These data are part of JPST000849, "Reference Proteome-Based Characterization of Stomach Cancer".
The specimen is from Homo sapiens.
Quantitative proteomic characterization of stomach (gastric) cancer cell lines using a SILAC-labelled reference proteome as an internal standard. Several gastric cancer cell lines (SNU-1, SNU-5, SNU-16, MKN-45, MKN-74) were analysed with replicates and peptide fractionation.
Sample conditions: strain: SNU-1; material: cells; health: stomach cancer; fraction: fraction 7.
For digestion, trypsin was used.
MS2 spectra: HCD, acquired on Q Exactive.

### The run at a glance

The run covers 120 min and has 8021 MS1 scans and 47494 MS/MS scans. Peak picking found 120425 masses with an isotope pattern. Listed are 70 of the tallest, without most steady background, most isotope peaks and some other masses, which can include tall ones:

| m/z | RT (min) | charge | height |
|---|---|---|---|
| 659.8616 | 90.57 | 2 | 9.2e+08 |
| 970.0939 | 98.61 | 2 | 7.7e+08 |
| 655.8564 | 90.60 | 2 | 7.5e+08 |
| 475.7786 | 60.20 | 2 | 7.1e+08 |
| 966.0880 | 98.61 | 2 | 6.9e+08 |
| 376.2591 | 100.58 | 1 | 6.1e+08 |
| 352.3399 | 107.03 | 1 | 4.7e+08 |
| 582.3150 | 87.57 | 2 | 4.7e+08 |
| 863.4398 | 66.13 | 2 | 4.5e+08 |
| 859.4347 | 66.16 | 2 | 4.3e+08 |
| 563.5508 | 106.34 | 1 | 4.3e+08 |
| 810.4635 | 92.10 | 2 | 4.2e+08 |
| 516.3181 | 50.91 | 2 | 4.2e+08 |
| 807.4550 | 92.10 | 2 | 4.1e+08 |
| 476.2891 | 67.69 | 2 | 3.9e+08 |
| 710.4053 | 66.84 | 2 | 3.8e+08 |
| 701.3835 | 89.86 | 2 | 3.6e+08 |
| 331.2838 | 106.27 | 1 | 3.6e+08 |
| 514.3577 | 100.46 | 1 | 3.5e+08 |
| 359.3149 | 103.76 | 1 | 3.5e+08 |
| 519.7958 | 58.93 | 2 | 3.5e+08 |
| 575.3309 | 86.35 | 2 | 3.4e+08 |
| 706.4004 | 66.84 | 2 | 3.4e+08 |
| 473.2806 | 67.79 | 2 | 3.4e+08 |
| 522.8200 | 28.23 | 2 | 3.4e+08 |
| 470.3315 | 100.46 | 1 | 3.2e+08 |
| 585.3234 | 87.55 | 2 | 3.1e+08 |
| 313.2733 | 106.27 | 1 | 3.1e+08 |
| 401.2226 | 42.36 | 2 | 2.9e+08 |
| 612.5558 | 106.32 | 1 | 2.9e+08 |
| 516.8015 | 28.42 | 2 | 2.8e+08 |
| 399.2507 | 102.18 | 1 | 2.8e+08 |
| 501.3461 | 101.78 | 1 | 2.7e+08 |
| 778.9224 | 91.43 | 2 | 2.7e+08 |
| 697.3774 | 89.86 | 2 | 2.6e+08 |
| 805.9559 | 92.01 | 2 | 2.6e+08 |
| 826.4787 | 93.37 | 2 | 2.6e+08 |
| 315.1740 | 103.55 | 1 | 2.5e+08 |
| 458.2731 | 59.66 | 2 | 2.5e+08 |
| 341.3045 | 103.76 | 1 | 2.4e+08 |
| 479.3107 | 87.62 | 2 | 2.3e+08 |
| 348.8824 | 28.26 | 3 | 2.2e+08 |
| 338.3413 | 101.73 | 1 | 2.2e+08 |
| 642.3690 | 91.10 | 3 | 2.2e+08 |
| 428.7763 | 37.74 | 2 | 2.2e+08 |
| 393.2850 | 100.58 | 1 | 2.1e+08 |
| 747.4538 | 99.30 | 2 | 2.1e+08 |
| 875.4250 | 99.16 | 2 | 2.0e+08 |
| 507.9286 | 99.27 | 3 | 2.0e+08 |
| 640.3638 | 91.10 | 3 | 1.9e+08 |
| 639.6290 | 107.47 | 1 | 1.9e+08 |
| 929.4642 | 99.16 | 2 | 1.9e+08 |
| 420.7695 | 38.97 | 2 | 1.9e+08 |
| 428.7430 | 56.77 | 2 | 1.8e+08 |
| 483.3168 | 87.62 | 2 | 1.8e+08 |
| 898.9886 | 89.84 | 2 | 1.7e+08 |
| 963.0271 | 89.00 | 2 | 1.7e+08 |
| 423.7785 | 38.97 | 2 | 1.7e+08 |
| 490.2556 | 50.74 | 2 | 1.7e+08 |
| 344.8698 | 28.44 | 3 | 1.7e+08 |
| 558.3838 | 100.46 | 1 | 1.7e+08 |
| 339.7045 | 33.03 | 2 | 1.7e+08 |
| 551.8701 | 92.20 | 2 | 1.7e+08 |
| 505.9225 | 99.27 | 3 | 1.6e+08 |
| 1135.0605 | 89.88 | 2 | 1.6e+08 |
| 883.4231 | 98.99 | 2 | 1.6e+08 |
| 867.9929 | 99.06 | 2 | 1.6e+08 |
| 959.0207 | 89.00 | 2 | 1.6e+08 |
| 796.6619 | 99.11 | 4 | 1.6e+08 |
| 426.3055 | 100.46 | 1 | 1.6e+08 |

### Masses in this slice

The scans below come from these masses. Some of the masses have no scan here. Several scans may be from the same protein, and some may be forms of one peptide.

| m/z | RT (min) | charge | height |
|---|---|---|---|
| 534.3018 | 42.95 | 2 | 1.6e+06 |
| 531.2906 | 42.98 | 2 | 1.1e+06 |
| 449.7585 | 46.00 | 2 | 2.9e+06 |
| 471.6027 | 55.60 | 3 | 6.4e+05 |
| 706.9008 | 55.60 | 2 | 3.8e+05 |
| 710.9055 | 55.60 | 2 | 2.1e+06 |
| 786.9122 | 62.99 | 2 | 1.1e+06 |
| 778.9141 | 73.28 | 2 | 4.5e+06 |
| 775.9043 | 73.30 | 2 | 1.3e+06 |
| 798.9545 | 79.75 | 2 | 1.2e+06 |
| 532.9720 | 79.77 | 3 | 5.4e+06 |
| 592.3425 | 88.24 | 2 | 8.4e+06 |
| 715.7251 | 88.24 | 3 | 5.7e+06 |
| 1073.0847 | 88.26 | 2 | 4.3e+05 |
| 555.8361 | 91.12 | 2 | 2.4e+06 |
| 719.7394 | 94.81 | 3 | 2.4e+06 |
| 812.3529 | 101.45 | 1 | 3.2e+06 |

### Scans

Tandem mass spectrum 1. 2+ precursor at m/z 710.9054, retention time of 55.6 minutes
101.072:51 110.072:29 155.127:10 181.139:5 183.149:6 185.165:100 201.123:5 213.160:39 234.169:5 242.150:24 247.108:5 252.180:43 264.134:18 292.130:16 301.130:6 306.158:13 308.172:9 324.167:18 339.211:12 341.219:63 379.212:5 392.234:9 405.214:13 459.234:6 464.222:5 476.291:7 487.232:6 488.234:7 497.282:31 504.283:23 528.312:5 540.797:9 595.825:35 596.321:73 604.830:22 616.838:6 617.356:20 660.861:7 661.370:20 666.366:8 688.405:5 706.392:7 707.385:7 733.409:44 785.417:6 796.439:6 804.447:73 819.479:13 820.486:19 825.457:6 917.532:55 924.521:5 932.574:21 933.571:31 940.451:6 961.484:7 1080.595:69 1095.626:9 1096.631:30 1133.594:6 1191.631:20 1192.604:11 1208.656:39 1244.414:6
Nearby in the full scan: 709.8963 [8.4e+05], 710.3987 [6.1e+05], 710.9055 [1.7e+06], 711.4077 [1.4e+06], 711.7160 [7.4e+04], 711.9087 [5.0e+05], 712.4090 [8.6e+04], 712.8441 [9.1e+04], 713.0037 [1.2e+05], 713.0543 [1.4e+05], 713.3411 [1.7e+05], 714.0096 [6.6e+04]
Call: VIQYLAHVASSPK(+8.01) - 99%
Source protein: Myosin-14 (MYH14, Q7Z406)
What each peak is: [(101.07, "imm. Q"), (110.07, "imm. H"), (155.13, "y1+"), (185.17, "a2+"), (213.16, "b2+"), (234.17, "y2-H2O+"), (242.15, "internal-IQ"), (252.18, "y2+"), (264.13, "internal-QY-CO"), (292.13, "internal-QY"), (308.17, "internal-AHV"), (339.21, "y3+"), (341.22, "b3+"), (379.21, "internal-AHVA"), (405.21, "internal-IQY"), (476.29, "a4+"), (497.28, "y5+"), (504.28, "b4+"), (540.80, "y10++"), (595.83, "y11-H2O++"), (596.32, "y11-NH3++"), (604.83, "y11++"), (661.37, "y12++"), (688.41, "b6+"), (733.41, "y7+"), (804.45, "y8+"), (825.46, "b7+"), (917.53, "y9+"), (1080.60, "y10+"), (1191.63, "y11-NH3+"), (1208.66, "y11+")]

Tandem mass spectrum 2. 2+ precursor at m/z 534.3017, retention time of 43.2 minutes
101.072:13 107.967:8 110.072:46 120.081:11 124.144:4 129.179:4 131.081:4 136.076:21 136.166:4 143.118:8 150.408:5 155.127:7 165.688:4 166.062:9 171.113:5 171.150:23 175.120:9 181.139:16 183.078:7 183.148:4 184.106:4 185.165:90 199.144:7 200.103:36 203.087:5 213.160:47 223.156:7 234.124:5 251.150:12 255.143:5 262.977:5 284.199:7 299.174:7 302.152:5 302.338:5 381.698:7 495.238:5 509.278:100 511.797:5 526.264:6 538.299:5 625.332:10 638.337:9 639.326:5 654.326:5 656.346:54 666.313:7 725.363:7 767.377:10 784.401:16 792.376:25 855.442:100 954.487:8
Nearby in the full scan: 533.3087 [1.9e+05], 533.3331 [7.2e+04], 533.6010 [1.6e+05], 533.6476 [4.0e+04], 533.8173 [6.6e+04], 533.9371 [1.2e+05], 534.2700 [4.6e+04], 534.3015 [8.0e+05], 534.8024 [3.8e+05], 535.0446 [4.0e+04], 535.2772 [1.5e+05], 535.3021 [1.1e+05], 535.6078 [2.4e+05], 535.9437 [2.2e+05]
Call: LVAQFPSSGR(+6.02) - 99%
Source protein: Cleavage stimulation factor subunit 3 (CSTF3, Q12996)
What each peak is: [(101.07, "imm. Q"), (120.08, "imm. F"), (143.12, "internal-VA-CO"), (171.11, "internal-VA"), (181.14, "y1+"), (185.17, "a2+"), (200.10, "internal-AQ"), (213.16, "b2+"), (255.14, "y5++"), (284.20, "b3+"), (299.17, "internal-VAQ"), (509.28, "y5+"), (638.34, "y6-H2O+"), (639.33, "y6-NH3+"), (656.35, "y6+"), (767.38, "y7-NH3+"), (784.40, "y7+"), (855.44, "y8+")]

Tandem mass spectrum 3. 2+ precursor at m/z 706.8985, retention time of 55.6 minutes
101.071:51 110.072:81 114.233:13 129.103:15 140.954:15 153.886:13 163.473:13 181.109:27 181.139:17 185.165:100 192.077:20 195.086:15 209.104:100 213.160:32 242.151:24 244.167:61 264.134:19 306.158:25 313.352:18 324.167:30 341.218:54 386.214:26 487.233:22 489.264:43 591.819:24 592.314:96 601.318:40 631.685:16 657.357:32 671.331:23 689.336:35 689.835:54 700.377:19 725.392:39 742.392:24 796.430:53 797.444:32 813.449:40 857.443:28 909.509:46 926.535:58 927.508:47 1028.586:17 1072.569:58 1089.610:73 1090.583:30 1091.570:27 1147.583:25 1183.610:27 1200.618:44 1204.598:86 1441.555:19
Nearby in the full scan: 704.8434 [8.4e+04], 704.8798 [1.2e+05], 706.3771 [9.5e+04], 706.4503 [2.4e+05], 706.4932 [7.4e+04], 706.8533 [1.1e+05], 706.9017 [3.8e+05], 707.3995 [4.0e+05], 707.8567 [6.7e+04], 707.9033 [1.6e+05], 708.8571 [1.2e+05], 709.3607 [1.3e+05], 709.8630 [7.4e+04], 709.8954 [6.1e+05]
Compared with scan 1, this peptide measures about 8.01 Da lighter. Recurring here: that scan's b2+ and b3+. Moved by the same mass: that scan's y2+ to 244.17, y5+ to 489.26, y7+ to 725.39, y8+ to 796.43, y9+ to 909.51.
Call: VIQYLAHVASSPK - 99%
Source protein: Myosin-14 (MYH14, Q7Z406)
What each peak is: [(101.07, "imm. Q"), (110.07, "imm. H"), (129.10, "y1-H2O+"), (181.11, "internal-AH-CO"), (185.17, "a2+"), (209.10, "internal-AH"), (213.16, "b2+"), (242.15, "internal-IQ"), (244.17, "y2+"), (341.22, "b3+"), (489.26, "y5+"), (591.82, "y11-H2O++"), (592.31, "y11-NH3++"), (657.36, "y12++"), (725.39, "y7+"), (796.43, "y8+"), (909.51, "y9+"), (1072.57, "y10+"), (1183.61, "y11-NH3+"), (1200.62, "y11+")]

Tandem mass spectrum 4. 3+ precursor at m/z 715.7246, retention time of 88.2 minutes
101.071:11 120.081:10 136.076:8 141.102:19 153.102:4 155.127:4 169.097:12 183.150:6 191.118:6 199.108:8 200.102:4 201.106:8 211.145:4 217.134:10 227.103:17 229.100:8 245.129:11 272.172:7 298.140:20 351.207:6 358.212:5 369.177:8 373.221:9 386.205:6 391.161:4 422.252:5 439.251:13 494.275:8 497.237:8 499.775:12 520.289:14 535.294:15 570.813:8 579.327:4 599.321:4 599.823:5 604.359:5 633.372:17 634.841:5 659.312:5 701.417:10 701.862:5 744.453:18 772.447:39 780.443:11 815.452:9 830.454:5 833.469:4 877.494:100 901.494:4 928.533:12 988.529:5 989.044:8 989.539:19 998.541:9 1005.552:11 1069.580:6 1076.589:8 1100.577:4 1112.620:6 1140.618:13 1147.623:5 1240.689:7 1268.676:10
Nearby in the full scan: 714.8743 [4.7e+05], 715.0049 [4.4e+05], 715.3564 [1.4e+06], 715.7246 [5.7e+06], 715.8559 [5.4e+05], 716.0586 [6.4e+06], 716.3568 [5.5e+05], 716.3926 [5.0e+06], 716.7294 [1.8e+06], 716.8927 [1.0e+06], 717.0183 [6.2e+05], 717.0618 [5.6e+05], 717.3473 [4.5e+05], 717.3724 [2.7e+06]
Call: APPRPGPVPEAAQPFLFTPR - 99%
Source protein: Myosin-14 (MYH14, Q7Z406)
What each peak is: [(101.07, "imm. Q"), (120.08, "imm. F"), (141.10, "a2+"), (169.10, "b2+"), (199.11, "internal-TP"), (200.10, "internal-AQ"), (217.13, "internal-PF-CO"), (227.10, "internal-PE"), (245.13, "internal-PF"), (272.17, "y2+"), (298.14, "internal-PEA"), (358.21, "internal-PFL"), (369.18, "internal-PEAA"), (373.22, "y3+"), (422.25, "b4+"), (439.25, "y7++"), (494.28, "y8-H2O++"), (497.24, "internal-PEAAQ"), (499.78, "b10++"), (520.29, "y4+"), (535.29, "b11++"), (570.81, "b12++"), (604.36, "internal-PRPGPV"), (633.37, "y5+"), (634.84, "b13++"), (744.45, "a8+"), (772.45, "b8+"), (780.44, "y6+"), (877.49, "y7+"), (988.53, "y8-NH3+"), (989.04, "y18++"), (998.54, "b10+"), (1005.55, "y8+"), (1069.58, "b11+"), (1076.59, "y9+"), (1112.62, "a12+"), (1140.62, "b12+"), (1147.62, "y10+"), (1240.69, "a13+"), (1268.68, "b13+")]

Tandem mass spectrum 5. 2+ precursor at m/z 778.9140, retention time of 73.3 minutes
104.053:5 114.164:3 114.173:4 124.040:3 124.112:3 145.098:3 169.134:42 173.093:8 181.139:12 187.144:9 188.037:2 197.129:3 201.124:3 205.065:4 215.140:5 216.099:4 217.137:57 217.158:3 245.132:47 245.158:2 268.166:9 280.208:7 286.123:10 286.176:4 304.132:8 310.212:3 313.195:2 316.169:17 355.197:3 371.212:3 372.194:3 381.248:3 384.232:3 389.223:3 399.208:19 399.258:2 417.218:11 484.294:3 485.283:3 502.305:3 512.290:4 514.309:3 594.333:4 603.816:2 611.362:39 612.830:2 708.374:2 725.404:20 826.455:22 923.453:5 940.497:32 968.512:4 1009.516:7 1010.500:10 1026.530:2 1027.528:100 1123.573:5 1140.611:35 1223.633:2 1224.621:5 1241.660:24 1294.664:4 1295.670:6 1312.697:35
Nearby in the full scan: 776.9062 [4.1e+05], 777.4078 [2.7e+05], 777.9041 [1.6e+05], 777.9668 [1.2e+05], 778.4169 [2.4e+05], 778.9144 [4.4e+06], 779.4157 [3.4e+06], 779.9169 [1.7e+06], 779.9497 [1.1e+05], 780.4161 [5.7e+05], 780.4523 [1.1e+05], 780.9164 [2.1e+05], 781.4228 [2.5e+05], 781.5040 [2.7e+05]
Call: LMATLSNTNPSFVR(+6.02) - 99%
Source protein: Myosin-14 (MYH14, Q7Z406)
What each peak is: [(104.05, "imm. M"), (145.10, "internal-AT-CO"), (173.09, "internal-AT"), (181.14, "y1+"), (187.14, "internal-TL-CO"), (197.13, "internal-TL-H2O"), (201.12, "internal-LS"), (215.14, "internal-TL"), (216.10, "internal-NT"), (217.14, "a2+"), (245.13, "b2+"), (268.17, "internal-ATL-H2O"), (280.21, "y2+"), (286.12, "internal-MAT-H2O"), (286.18, "internal-ATL"), (304.13, "internal-MAT"), (316.17, "b3+"), (389.22, "a4+"), (399.21, "b4-H2O+"), (417.22, "b4+"), (512.29, "b5-H2O+"), (514.31, "y4+"), (594.33, "y5-NH3+"), (611.36, "y5+"), (708.37, "y6-NH3+"), (725.40, "y6+"), (826.46, "y7+"), (940.50, "y8+"), (1009.52, "y9-H2O+"), (1010.50, "y9-NH3+"), (1027.53, "y9+"), (1140.61, "y10+"), (1241.66, "y11+"), (1295.67, "y12-NH3+"), (1312.70, "y12+")]

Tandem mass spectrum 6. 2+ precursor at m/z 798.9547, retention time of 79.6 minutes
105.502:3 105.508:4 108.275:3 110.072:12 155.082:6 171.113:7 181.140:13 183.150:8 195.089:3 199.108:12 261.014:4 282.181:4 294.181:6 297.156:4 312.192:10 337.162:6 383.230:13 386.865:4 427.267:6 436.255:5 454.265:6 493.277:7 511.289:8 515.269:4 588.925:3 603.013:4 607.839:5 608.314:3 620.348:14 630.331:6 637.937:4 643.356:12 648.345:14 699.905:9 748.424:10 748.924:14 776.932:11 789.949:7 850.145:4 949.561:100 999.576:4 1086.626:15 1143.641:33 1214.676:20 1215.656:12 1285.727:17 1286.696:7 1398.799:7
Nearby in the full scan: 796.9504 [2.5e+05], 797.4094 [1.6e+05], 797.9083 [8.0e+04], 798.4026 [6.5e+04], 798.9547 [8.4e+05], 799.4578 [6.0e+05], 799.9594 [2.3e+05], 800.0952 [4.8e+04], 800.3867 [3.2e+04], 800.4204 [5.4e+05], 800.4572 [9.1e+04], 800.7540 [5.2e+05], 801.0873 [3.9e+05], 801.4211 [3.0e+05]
Call: TPIAAGHPSMNLLLR(+6.02) - 99%
Source protein: Isocitrate dehydrogenase [NAD] subunit alpha, mitochondrial (IDH3A, P50213)
What each peak is: [(110.07, "imm. H"), (171.11, "a2+"), (181.14, "y1+"), (195.09, "internal-GH"), (199.11, "b2+"), (282.18, "internal-PIA"), (294.18, "b3-H2O+"), (312.19, "b3+"), (337.16, "internal-AAGH"), (383.23, "b4+"), (436.26, "b5-H2O+"), (454.27, "b5+"), (493.28, "b6-H2O+"), (511.29, "b6+"), (607.84, "y11++"), (620.35, "a7+"), (630.33, "b7-H2O+"), (643.36, "y12++"), (648.35, "b7+"), (699.91, "y13++"), (748.42, "y14++"), (748.92, "y14++ 13C"), (789.95, "precursor-H2O++"), (949.56, "y8+"), (1086.63, "y9+"), (1143.64, "y10+"), (1214.68, "y11+"), (1285.73, "y12+"), (1398.80, "y13+")]

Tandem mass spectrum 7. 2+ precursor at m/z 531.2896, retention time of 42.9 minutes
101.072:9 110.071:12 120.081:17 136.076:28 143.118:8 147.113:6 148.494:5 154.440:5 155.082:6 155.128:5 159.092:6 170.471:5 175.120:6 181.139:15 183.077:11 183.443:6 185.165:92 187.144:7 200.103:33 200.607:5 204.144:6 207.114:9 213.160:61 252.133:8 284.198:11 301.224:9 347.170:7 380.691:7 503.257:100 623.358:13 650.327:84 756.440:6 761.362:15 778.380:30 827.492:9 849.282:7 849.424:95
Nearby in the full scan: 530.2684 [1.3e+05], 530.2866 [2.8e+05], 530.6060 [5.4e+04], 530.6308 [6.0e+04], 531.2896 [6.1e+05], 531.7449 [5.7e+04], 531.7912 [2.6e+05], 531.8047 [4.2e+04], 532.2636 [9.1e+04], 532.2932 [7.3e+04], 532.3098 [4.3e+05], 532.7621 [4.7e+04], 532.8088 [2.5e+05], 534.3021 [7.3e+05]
Relative to scan 2, this peptide measures about 6.02 Da lighter. The peaks in common include scan 2's b2+ and b3+. Shifted by that mass, divided by the ion's charge: scan 2's y1+ to 175.12, y5+ to 503.26, y5++ to 252.13, y6+ to 650.33, y7+ to 778.38.
Call: LVAQFPSSGR - 98%
Source protein: Cleavage stimulation factor subunit 3 (CSTF3, Q12996)
What each peak is: [(101.07, "imm. Q"), (120.08, "imm. F"), (175.12, "y1+"), (185.17, "a2+"), (200.10, "internal-AQ"), (213.16, "b2+"), (252.13, "y5++"), (284.20, "b3+"), (347.17, "internal-AQF"), (380.69, "y7-H2O++"), (503.26, "y5+"), (650.33, "y6+"), (761.36, "y7-NH3+"), (778.38, "y7+"), (849.42, "y8+")]

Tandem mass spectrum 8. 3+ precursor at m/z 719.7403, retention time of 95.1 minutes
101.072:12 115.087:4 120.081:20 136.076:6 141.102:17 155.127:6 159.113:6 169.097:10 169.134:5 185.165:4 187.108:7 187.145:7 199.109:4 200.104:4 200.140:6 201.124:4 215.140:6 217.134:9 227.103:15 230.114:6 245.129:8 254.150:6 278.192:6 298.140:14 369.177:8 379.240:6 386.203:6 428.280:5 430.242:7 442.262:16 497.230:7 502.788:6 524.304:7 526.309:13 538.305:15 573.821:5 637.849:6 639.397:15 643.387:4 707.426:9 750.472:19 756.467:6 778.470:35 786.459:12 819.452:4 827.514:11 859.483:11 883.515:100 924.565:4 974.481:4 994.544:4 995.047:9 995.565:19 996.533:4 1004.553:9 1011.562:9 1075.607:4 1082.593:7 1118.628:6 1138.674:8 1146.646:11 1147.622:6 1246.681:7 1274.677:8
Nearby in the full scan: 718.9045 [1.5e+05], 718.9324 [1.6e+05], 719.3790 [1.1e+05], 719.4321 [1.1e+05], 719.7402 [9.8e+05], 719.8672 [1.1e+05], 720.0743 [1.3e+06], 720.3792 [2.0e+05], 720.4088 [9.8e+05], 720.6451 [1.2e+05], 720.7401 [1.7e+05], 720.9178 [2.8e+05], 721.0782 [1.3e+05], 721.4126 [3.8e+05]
Call: APPR(+6.02)PGPVPEAAQPFLFTPR(+6.02) - 99%
Source protein: Myosin-14 (MYH14, Q7Z406)
What each peak is: [(101.07, "imm. Q"), (120.08, "imm. F"), (141.10, "a2+"), (169.10, "b2+"), (199.11, "internal-TP"), (200.10, "internal-AQ"), (217.13, "internal-PF-CO"), (227.10, "internal-PE"), (245.13, "internal-PF"), (254.15, "internal-GPV"), (278.19, "y2+"), (298.14, "internal-PEA"), (369.18, "internal-PEAA"), (379.24, "y3+"), (442.26, "y7++"), (502.79, "b10++"), (526.31, "y4+"), (538.31, "b11++"), (573.82, "b12++"), (637.85, "b13++"), (639.40, "y5+"), (750.47, "a8+"), (778.47, "b8+"), (786.46, "y6+"), (883.52, "y7+"), (994.54, "y8-NH3+"), (995.05, "y18++"), (1004.55, "b10+"), (1011.56, "y8+"), (1075.61, "b11+"), (1082.59, "y9+"), (1146.65, "b12+"), (1274.68, "b13+")]

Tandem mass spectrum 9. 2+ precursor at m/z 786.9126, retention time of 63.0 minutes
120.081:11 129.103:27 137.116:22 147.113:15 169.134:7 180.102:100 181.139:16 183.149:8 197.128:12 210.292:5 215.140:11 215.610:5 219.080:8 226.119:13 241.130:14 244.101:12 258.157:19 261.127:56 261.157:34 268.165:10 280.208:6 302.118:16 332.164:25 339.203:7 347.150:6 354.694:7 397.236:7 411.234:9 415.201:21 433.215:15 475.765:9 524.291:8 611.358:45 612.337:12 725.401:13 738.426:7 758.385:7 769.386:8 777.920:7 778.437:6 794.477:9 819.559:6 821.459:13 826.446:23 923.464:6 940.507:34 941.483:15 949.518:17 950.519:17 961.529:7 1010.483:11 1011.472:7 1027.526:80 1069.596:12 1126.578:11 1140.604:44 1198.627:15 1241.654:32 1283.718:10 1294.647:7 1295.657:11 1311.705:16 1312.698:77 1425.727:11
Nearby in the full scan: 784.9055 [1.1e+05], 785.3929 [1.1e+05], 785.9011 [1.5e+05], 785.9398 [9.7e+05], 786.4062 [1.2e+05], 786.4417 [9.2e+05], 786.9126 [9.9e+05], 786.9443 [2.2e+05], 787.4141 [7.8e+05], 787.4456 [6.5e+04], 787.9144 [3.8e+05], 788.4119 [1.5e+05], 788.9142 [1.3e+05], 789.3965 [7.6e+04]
Against scan 5, this peptide measures about 16.00 Da heavier. The peaks in common include that scan's y5+, y6+, y7+, y8+, y9+, y10+, y11+ and y12+. Shifted by that mass: scan 5's b2+ to 261.13, b3+ to 332.16, b4+ to 433.22.
Call: LM(+15.99)ATLSNTNPSFVR(+6.02) - 99%
Source protein: Myosin-14 (MYH14, Q7Z406)
What each peak is: [(120.08, "imm. F"), (181.14, "y1+"), (197.13, "b2-CH4SO+"), (215.14, "internal-TL"), (219.08, "internal-M(+15.99)A"), (261.13, "b2+"), (268.17, "b3-CH4SO+"), (280.21, "y2+"), (332.16, "b3+"), (415.20, "b4-H2O+"), (433.22, "b4+"), (611.36, "y5+"), (612.34, "y11-H2O++"), (725.40, "y6+"), (777.92, "precursor-H2O++"), (826.45, "y7+"), (923.46, "y8-NH3+"), (940.51, "y8+"), (1010.48, "y9-NH3+"), (1027.53, "y9+"), (1140.60, "y10+"), (1241.65, "y11+"), (1295.66, "y12-NH3+"), (1312.70, "y12+")]

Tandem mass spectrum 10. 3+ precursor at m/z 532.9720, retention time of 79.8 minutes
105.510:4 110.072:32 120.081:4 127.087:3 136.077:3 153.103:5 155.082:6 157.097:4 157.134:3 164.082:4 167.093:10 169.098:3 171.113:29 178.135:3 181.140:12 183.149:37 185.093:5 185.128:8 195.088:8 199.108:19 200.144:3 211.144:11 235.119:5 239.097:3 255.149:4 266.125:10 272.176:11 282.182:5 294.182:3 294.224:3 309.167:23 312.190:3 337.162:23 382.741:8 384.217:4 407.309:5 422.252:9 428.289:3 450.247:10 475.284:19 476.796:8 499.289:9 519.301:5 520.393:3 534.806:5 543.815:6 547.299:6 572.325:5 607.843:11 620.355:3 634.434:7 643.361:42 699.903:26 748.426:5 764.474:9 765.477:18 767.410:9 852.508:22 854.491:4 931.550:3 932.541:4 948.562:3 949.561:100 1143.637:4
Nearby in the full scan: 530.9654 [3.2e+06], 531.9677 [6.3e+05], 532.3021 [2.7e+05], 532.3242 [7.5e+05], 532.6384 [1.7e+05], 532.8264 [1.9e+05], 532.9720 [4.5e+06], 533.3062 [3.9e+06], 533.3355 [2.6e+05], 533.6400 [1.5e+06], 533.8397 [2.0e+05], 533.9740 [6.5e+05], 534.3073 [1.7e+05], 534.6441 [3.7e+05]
Same neutral mass as scan 6, at another charge and at about the same time. The peaks in common include scan 6's b3+, y1+, y8+, y10+, y11++, y12++, y13++ and y14++.
Call: TPIAAGHPSMNLLLR(+6.02) - 99%
Source protein: Isocitrate dehydrogenase [NAD] subunit alpha, mitochondrial (IDH3A, P50213)
What each peak is: [(110.07, "imm. H"), (157.10, "internal-PS-CO"), (157.13, "internal-IA-CO"), (167.09, "internal-GH-CO"), (171.11, "a2+"), (181.14, "y1+"), (183.15, "internal-PI-CO"), (185.09, "internal-PS"), (185.13, "internal-IA"), (195.09, "internal-GH"), (199.11, "b2+"), (211.14, "internal-PI"), (235.12, "internal-HP"), (266.13, "internal-AGH"), (282.18, "internal-PIA"), (294.18, "b3-H2O+"), (294.22, "y2+"), (312.19, "b3+"), (337.16, "internal-AAGH"), (407.31, "y3+"), (475.28, "y8++"), (499.29, "y14+++"), (520.39, "y4+"), (534.81, "y9-H2O++"), (543.82, "y9++"), (547.30, "internal-PIAAGH"), (572.33, "y10++"), (607.84, "y11++"), (634.43, "y5+"), (643.36, "y12++"), (699.90, "y13++"), (748.43, "y14++"), (765.48, "y6+"), (852.51, "y7+"), (931.55, "y8-H2O+"), (932.54, "y8-NH3+"), (949.56, "y8+"), (1143.64, "y10+")]

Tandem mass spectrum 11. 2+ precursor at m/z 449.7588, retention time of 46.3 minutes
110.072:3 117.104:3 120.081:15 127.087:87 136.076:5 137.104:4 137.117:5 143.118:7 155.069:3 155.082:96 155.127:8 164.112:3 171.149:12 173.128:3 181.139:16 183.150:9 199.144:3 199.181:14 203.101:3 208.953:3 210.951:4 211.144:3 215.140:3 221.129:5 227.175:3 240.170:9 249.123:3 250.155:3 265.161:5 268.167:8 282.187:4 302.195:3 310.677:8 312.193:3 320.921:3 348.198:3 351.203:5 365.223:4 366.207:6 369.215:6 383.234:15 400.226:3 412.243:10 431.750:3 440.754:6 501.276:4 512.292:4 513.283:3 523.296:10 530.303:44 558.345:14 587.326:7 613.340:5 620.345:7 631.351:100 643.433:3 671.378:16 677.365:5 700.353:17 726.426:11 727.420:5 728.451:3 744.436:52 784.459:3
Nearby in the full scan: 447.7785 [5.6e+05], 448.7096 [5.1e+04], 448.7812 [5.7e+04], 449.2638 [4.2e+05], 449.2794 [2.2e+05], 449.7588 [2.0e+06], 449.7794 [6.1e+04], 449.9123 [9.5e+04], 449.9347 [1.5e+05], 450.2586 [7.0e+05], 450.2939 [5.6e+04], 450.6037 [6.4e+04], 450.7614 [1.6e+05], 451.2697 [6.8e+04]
Call: GPLTFTTR(+6.02) - 99%
Source protein: Myosin-14 (MYH14, Q7Z406)
What each peak is: [(120.08, "imm. F"), (127.09, "a2+"), (155.08, "b2+"), (164.11, "y1-NH3+"), (181.14, "y1+"), (183.15, "internal-PL-CO"), (203.10, "internal-TT"), (211.14, "internal-PL"), (215.14, "internal-LT"), (221.13, "internal-TF-CO"), (240.17, "a3+"), (249.12, "internal-TF"), (250.16, "b3-H2O+"), (265.16, "y2-NH3+"), (268.17, "b3+"), (282.19, "y2+"), (312.19, "internal-PLT"), (351.20, "b4-H2O+"), (365.22, "y3-H2O+"), (366.21, "y3-NH3+"), (369.22, "b4+"), (383.23, "y3+"), (412.24, "y7-H2O++"), (440.75, "precursor-H2O++"), (512.29, "y4-H2O+"), (530.30, "y4+"), (613.34, "y5-H2O+"), (631.35, "y5+"), (726.43, "y6-H2O+"), (744.44, "y6+")]

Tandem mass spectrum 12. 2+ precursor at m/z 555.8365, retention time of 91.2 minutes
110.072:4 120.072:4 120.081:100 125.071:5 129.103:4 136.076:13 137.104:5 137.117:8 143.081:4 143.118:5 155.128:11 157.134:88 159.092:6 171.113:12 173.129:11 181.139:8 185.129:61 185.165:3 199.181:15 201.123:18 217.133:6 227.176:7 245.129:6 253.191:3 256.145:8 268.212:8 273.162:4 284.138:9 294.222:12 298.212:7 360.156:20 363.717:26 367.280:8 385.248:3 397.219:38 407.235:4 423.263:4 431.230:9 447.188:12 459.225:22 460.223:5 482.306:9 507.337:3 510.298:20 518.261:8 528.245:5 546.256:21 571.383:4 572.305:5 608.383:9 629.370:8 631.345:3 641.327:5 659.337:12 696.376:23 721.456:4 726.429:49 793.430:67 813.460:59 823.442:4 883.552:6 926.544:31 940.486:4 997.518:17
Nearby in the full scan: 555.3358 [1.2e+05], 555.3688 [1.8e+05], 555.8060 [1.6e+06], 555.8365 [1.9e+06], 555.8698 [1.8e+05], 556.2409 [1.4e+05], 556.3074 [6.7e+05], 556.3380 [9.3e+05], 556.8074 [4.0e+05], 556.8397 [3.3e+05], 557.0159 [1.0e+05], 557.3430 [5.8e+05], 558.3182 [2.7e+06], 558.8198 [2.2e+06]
Call: ALISPFDVIK(+8.01) - 99%
Source protein: Mitochondrial thiamine pyrophosphate carrier (SLC25A19, Q9HC21)
What each peak is: [(120.08, "imm. F"), (137.12, "y1-H2O+"), (155.13, "y1+"), (157.13, "a2+"), (173.13, "internal-IS-CO"), (185.13, "b2+"), (199.18, "internal-LI-CO"), (201.12, "internal-IS"), (217.13, "internal-PF-CO"), (227.18, "internal-LI"), (245.13, "internal-PF"), (268.21, "y2+"), (298.21, "b3+"), (360.16, "internal-PFD"), (363.72, "y6++"), (367.28, "y3+"), (385.25, "b4+"), (407.24, "y7++"), (447.19, "internal-SPFD"), (459.23, "internal-PFDV"), (482.31, "b5+"), (572.31, "internal-PFDVI"), (629.37, "b6+"), (726.43, "y6+"), (813.46, "y7+"), (926.54, "y8+")]

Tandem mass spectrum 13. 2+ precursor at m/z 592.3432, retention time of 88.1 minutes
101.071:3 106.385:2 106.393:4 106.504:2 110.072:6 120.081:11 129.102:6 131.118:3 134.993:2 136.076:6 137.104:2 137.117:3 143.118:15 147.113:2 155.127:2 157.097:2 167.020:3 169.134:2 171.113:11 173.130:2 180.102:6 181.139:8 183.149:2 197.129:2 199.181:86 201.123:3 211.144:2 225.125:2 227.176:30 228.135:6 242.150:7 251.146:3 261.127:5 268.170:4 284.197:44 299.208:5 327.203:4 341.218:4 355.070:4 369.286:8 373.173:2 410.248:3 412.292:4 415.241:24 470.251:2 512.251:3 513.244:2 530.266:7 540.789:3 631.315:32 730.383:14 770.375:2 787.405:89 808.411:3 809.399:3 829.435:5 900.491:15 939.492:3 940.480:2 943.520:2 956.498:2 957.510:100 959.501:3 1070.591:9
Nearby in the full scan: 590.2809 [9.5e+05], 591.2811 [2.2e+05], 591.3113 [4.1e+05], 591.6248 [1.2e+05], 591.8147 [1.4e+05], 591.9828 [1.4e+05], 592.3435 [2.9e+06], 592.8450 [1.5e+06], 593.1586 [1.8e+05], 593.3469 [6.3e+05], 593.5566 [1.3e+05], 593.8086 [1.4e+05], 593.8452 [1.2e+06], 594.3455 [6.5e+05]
Call: LLGLGVTDFSR(+6.02) - 99%
Source protein: Myosin-14 (MYH14, Q7Z406)
What each peak is: [(120.08, "imm. F"), (129.10, "internal-GV-CO"), (143.12, "internal-LG-CO"), (157.10, "internal-GV"), (171.11, "internal-LG"), (173.13, "internal-VT-CO"), (181.14, "y1+"), (199.18, "a2+"), (201.12, "internal-VT"), (227.18, "b2+"), (228.14, "internal-GLG"), (251.15, "y2-NH3+"), (268.17, "y2+"), (284.20, "b3+"), (327.20, "internal-GLGV"), (341.22, "internal-LGLG"), (373.17, "internal-GVTD"), (415.24, "y3+"), (470.25, "y9-H2O++"), (512.25, "y4-H2O+"), (513.24, "y4-NH3+"), (530.27, "y4+"), (631.32, "y5+"), (730.38, "y6+"), (770.38, "y7-NH3+"), (787.41, "y7+"), (900.49, "y8+"), (939.49, "y9-H2O+"), (940.48, "y9-NH3+"), (957.51, "y9+"), (1070.59, "y10+")]

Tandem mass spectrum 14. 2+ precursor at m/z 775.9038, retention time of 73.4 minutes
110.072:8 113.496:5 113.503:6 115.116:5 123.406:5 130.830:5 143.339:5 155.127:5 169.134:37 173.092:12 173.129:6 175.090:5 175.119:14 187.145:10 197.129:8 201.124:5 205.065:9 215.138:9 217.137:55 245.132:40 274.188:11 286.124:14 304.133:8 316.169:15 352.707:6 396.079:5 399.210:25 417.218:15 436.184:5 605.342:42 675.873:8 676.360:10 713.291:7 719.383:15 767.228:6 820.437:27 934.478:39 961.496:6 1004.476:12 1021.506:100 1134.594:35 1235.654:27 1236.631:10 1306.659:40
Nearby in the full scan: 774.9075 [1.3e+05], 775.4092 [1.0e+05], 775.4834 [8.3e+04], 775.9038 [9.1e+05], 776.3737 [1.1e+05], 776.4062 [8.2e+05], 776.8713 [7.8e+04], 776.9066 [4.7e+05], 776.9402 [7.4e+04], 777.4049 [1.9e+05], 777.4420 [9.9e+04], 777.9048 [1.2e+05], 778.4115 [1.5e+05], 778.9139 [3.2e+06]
Against scan 5, this peptide measures about 6.02 Da lighter. The peaks in common include scan 5's b2+, b3+ and b4+. Shifted by that mass: that scan's y1+ to 175.12, y2+ to 274.19, y5+ to 605.34, y6+ to 719.38, y7+ to 820.44.
Call: LMATLSNTNPSFVR - 99%
Source protein: Myosin-14 (MYH14, Q7Z406)
What each peak is: [(173.09, "internal-AT"), (173.13, "internal-LS-CO"), (175.12, "y1+"), (187.15, "internal-TL-CO"), (197.13, "internal-TL-H2O"), (201.12, "internal-LS"), (215.14, "internal-TL"), (217.14, "a2+"), (245.13, "b2+"), (274.19, "y2+"), (286.12, "internal-MAT-H2O"), (304.13, "internal-MAT"), (316.17, "b3+"), (399.21, "b4-H2O+"), (417.22, "b4+"), (605.34, "y5+"), (719.38, "y6+"), (820.44, "y7+"), (934.48, "y8+"), (1004.48, "y9-NH3+"), (1021.51, "y9+"), (1134.59, "y10+")]

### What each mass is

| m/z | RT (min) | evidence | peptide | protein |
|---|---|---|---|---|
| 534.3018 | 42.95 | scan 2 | LVAQFPSSGR(+6.02) | CSTF3 |
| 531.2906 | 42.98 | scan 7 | LVAQFPSSGR | CSTF3 |
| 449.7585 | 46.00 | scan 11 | GPLTFTTR(+6.02) | MYH14 |
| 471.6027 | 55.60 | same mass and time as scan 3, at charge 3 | VIQYLAHVASSPK | MYH14 |
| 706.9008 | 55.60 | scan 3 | VIQYLAHVASSPK | MYH14 |
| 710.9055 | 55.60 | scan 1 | VIQYLAHVASSPK(+8.01) | MYH14 |
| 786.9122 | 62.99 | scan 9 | LM(+15.99)ATLSNTNPSFVR(+6.02) | MYH14 |
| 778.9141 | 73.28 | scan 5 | LMATLSNTNPSFVR(+6.02) | MYH14 |
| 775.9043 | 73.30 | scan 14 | LMATLSNTNPSFVR | MYH14 |
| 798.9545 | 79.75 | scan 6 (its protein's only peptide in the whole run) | TPIAAGHPSMNLLLR(+6.02) | IDH3A (rests on one peptide) |
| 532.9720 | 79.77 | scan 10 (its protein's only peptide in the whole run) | TPIAAGHPSMNLLLR(+6.02) | IDH3A (rests on one peptide) |
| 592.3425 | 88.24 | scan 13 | LLGLGVTDFSR(+6.02) | MYH14 |
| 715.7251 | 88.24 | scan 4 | APPRPGPVPEAAQPFLFTPR | MYH14 |
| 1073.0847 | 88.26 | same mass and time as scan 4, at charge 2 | APPRPGPVPEAAQPFLFTPR | MYH14 |
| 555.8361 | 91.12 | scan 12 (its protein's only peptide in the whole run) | ALISPFDVIK(+8.01) | SLC25A19 (rests on one peptide) |
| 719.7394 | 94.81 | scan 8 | APPR(+6.02)PGPVPEAAQPFLFTPR(+6.02) | MYH14 |
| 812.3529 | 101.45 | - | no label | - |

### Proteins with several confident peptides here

- Scans 1, 3, 4, 5, 8, 9, 11, 13 and 14: 5 peptides of Myosin-14 (MYH14, Q7Z406). These scans cover residues 13-32, 211-223, 403-413, 681-694 and 1948-1955 of its 1995 residues.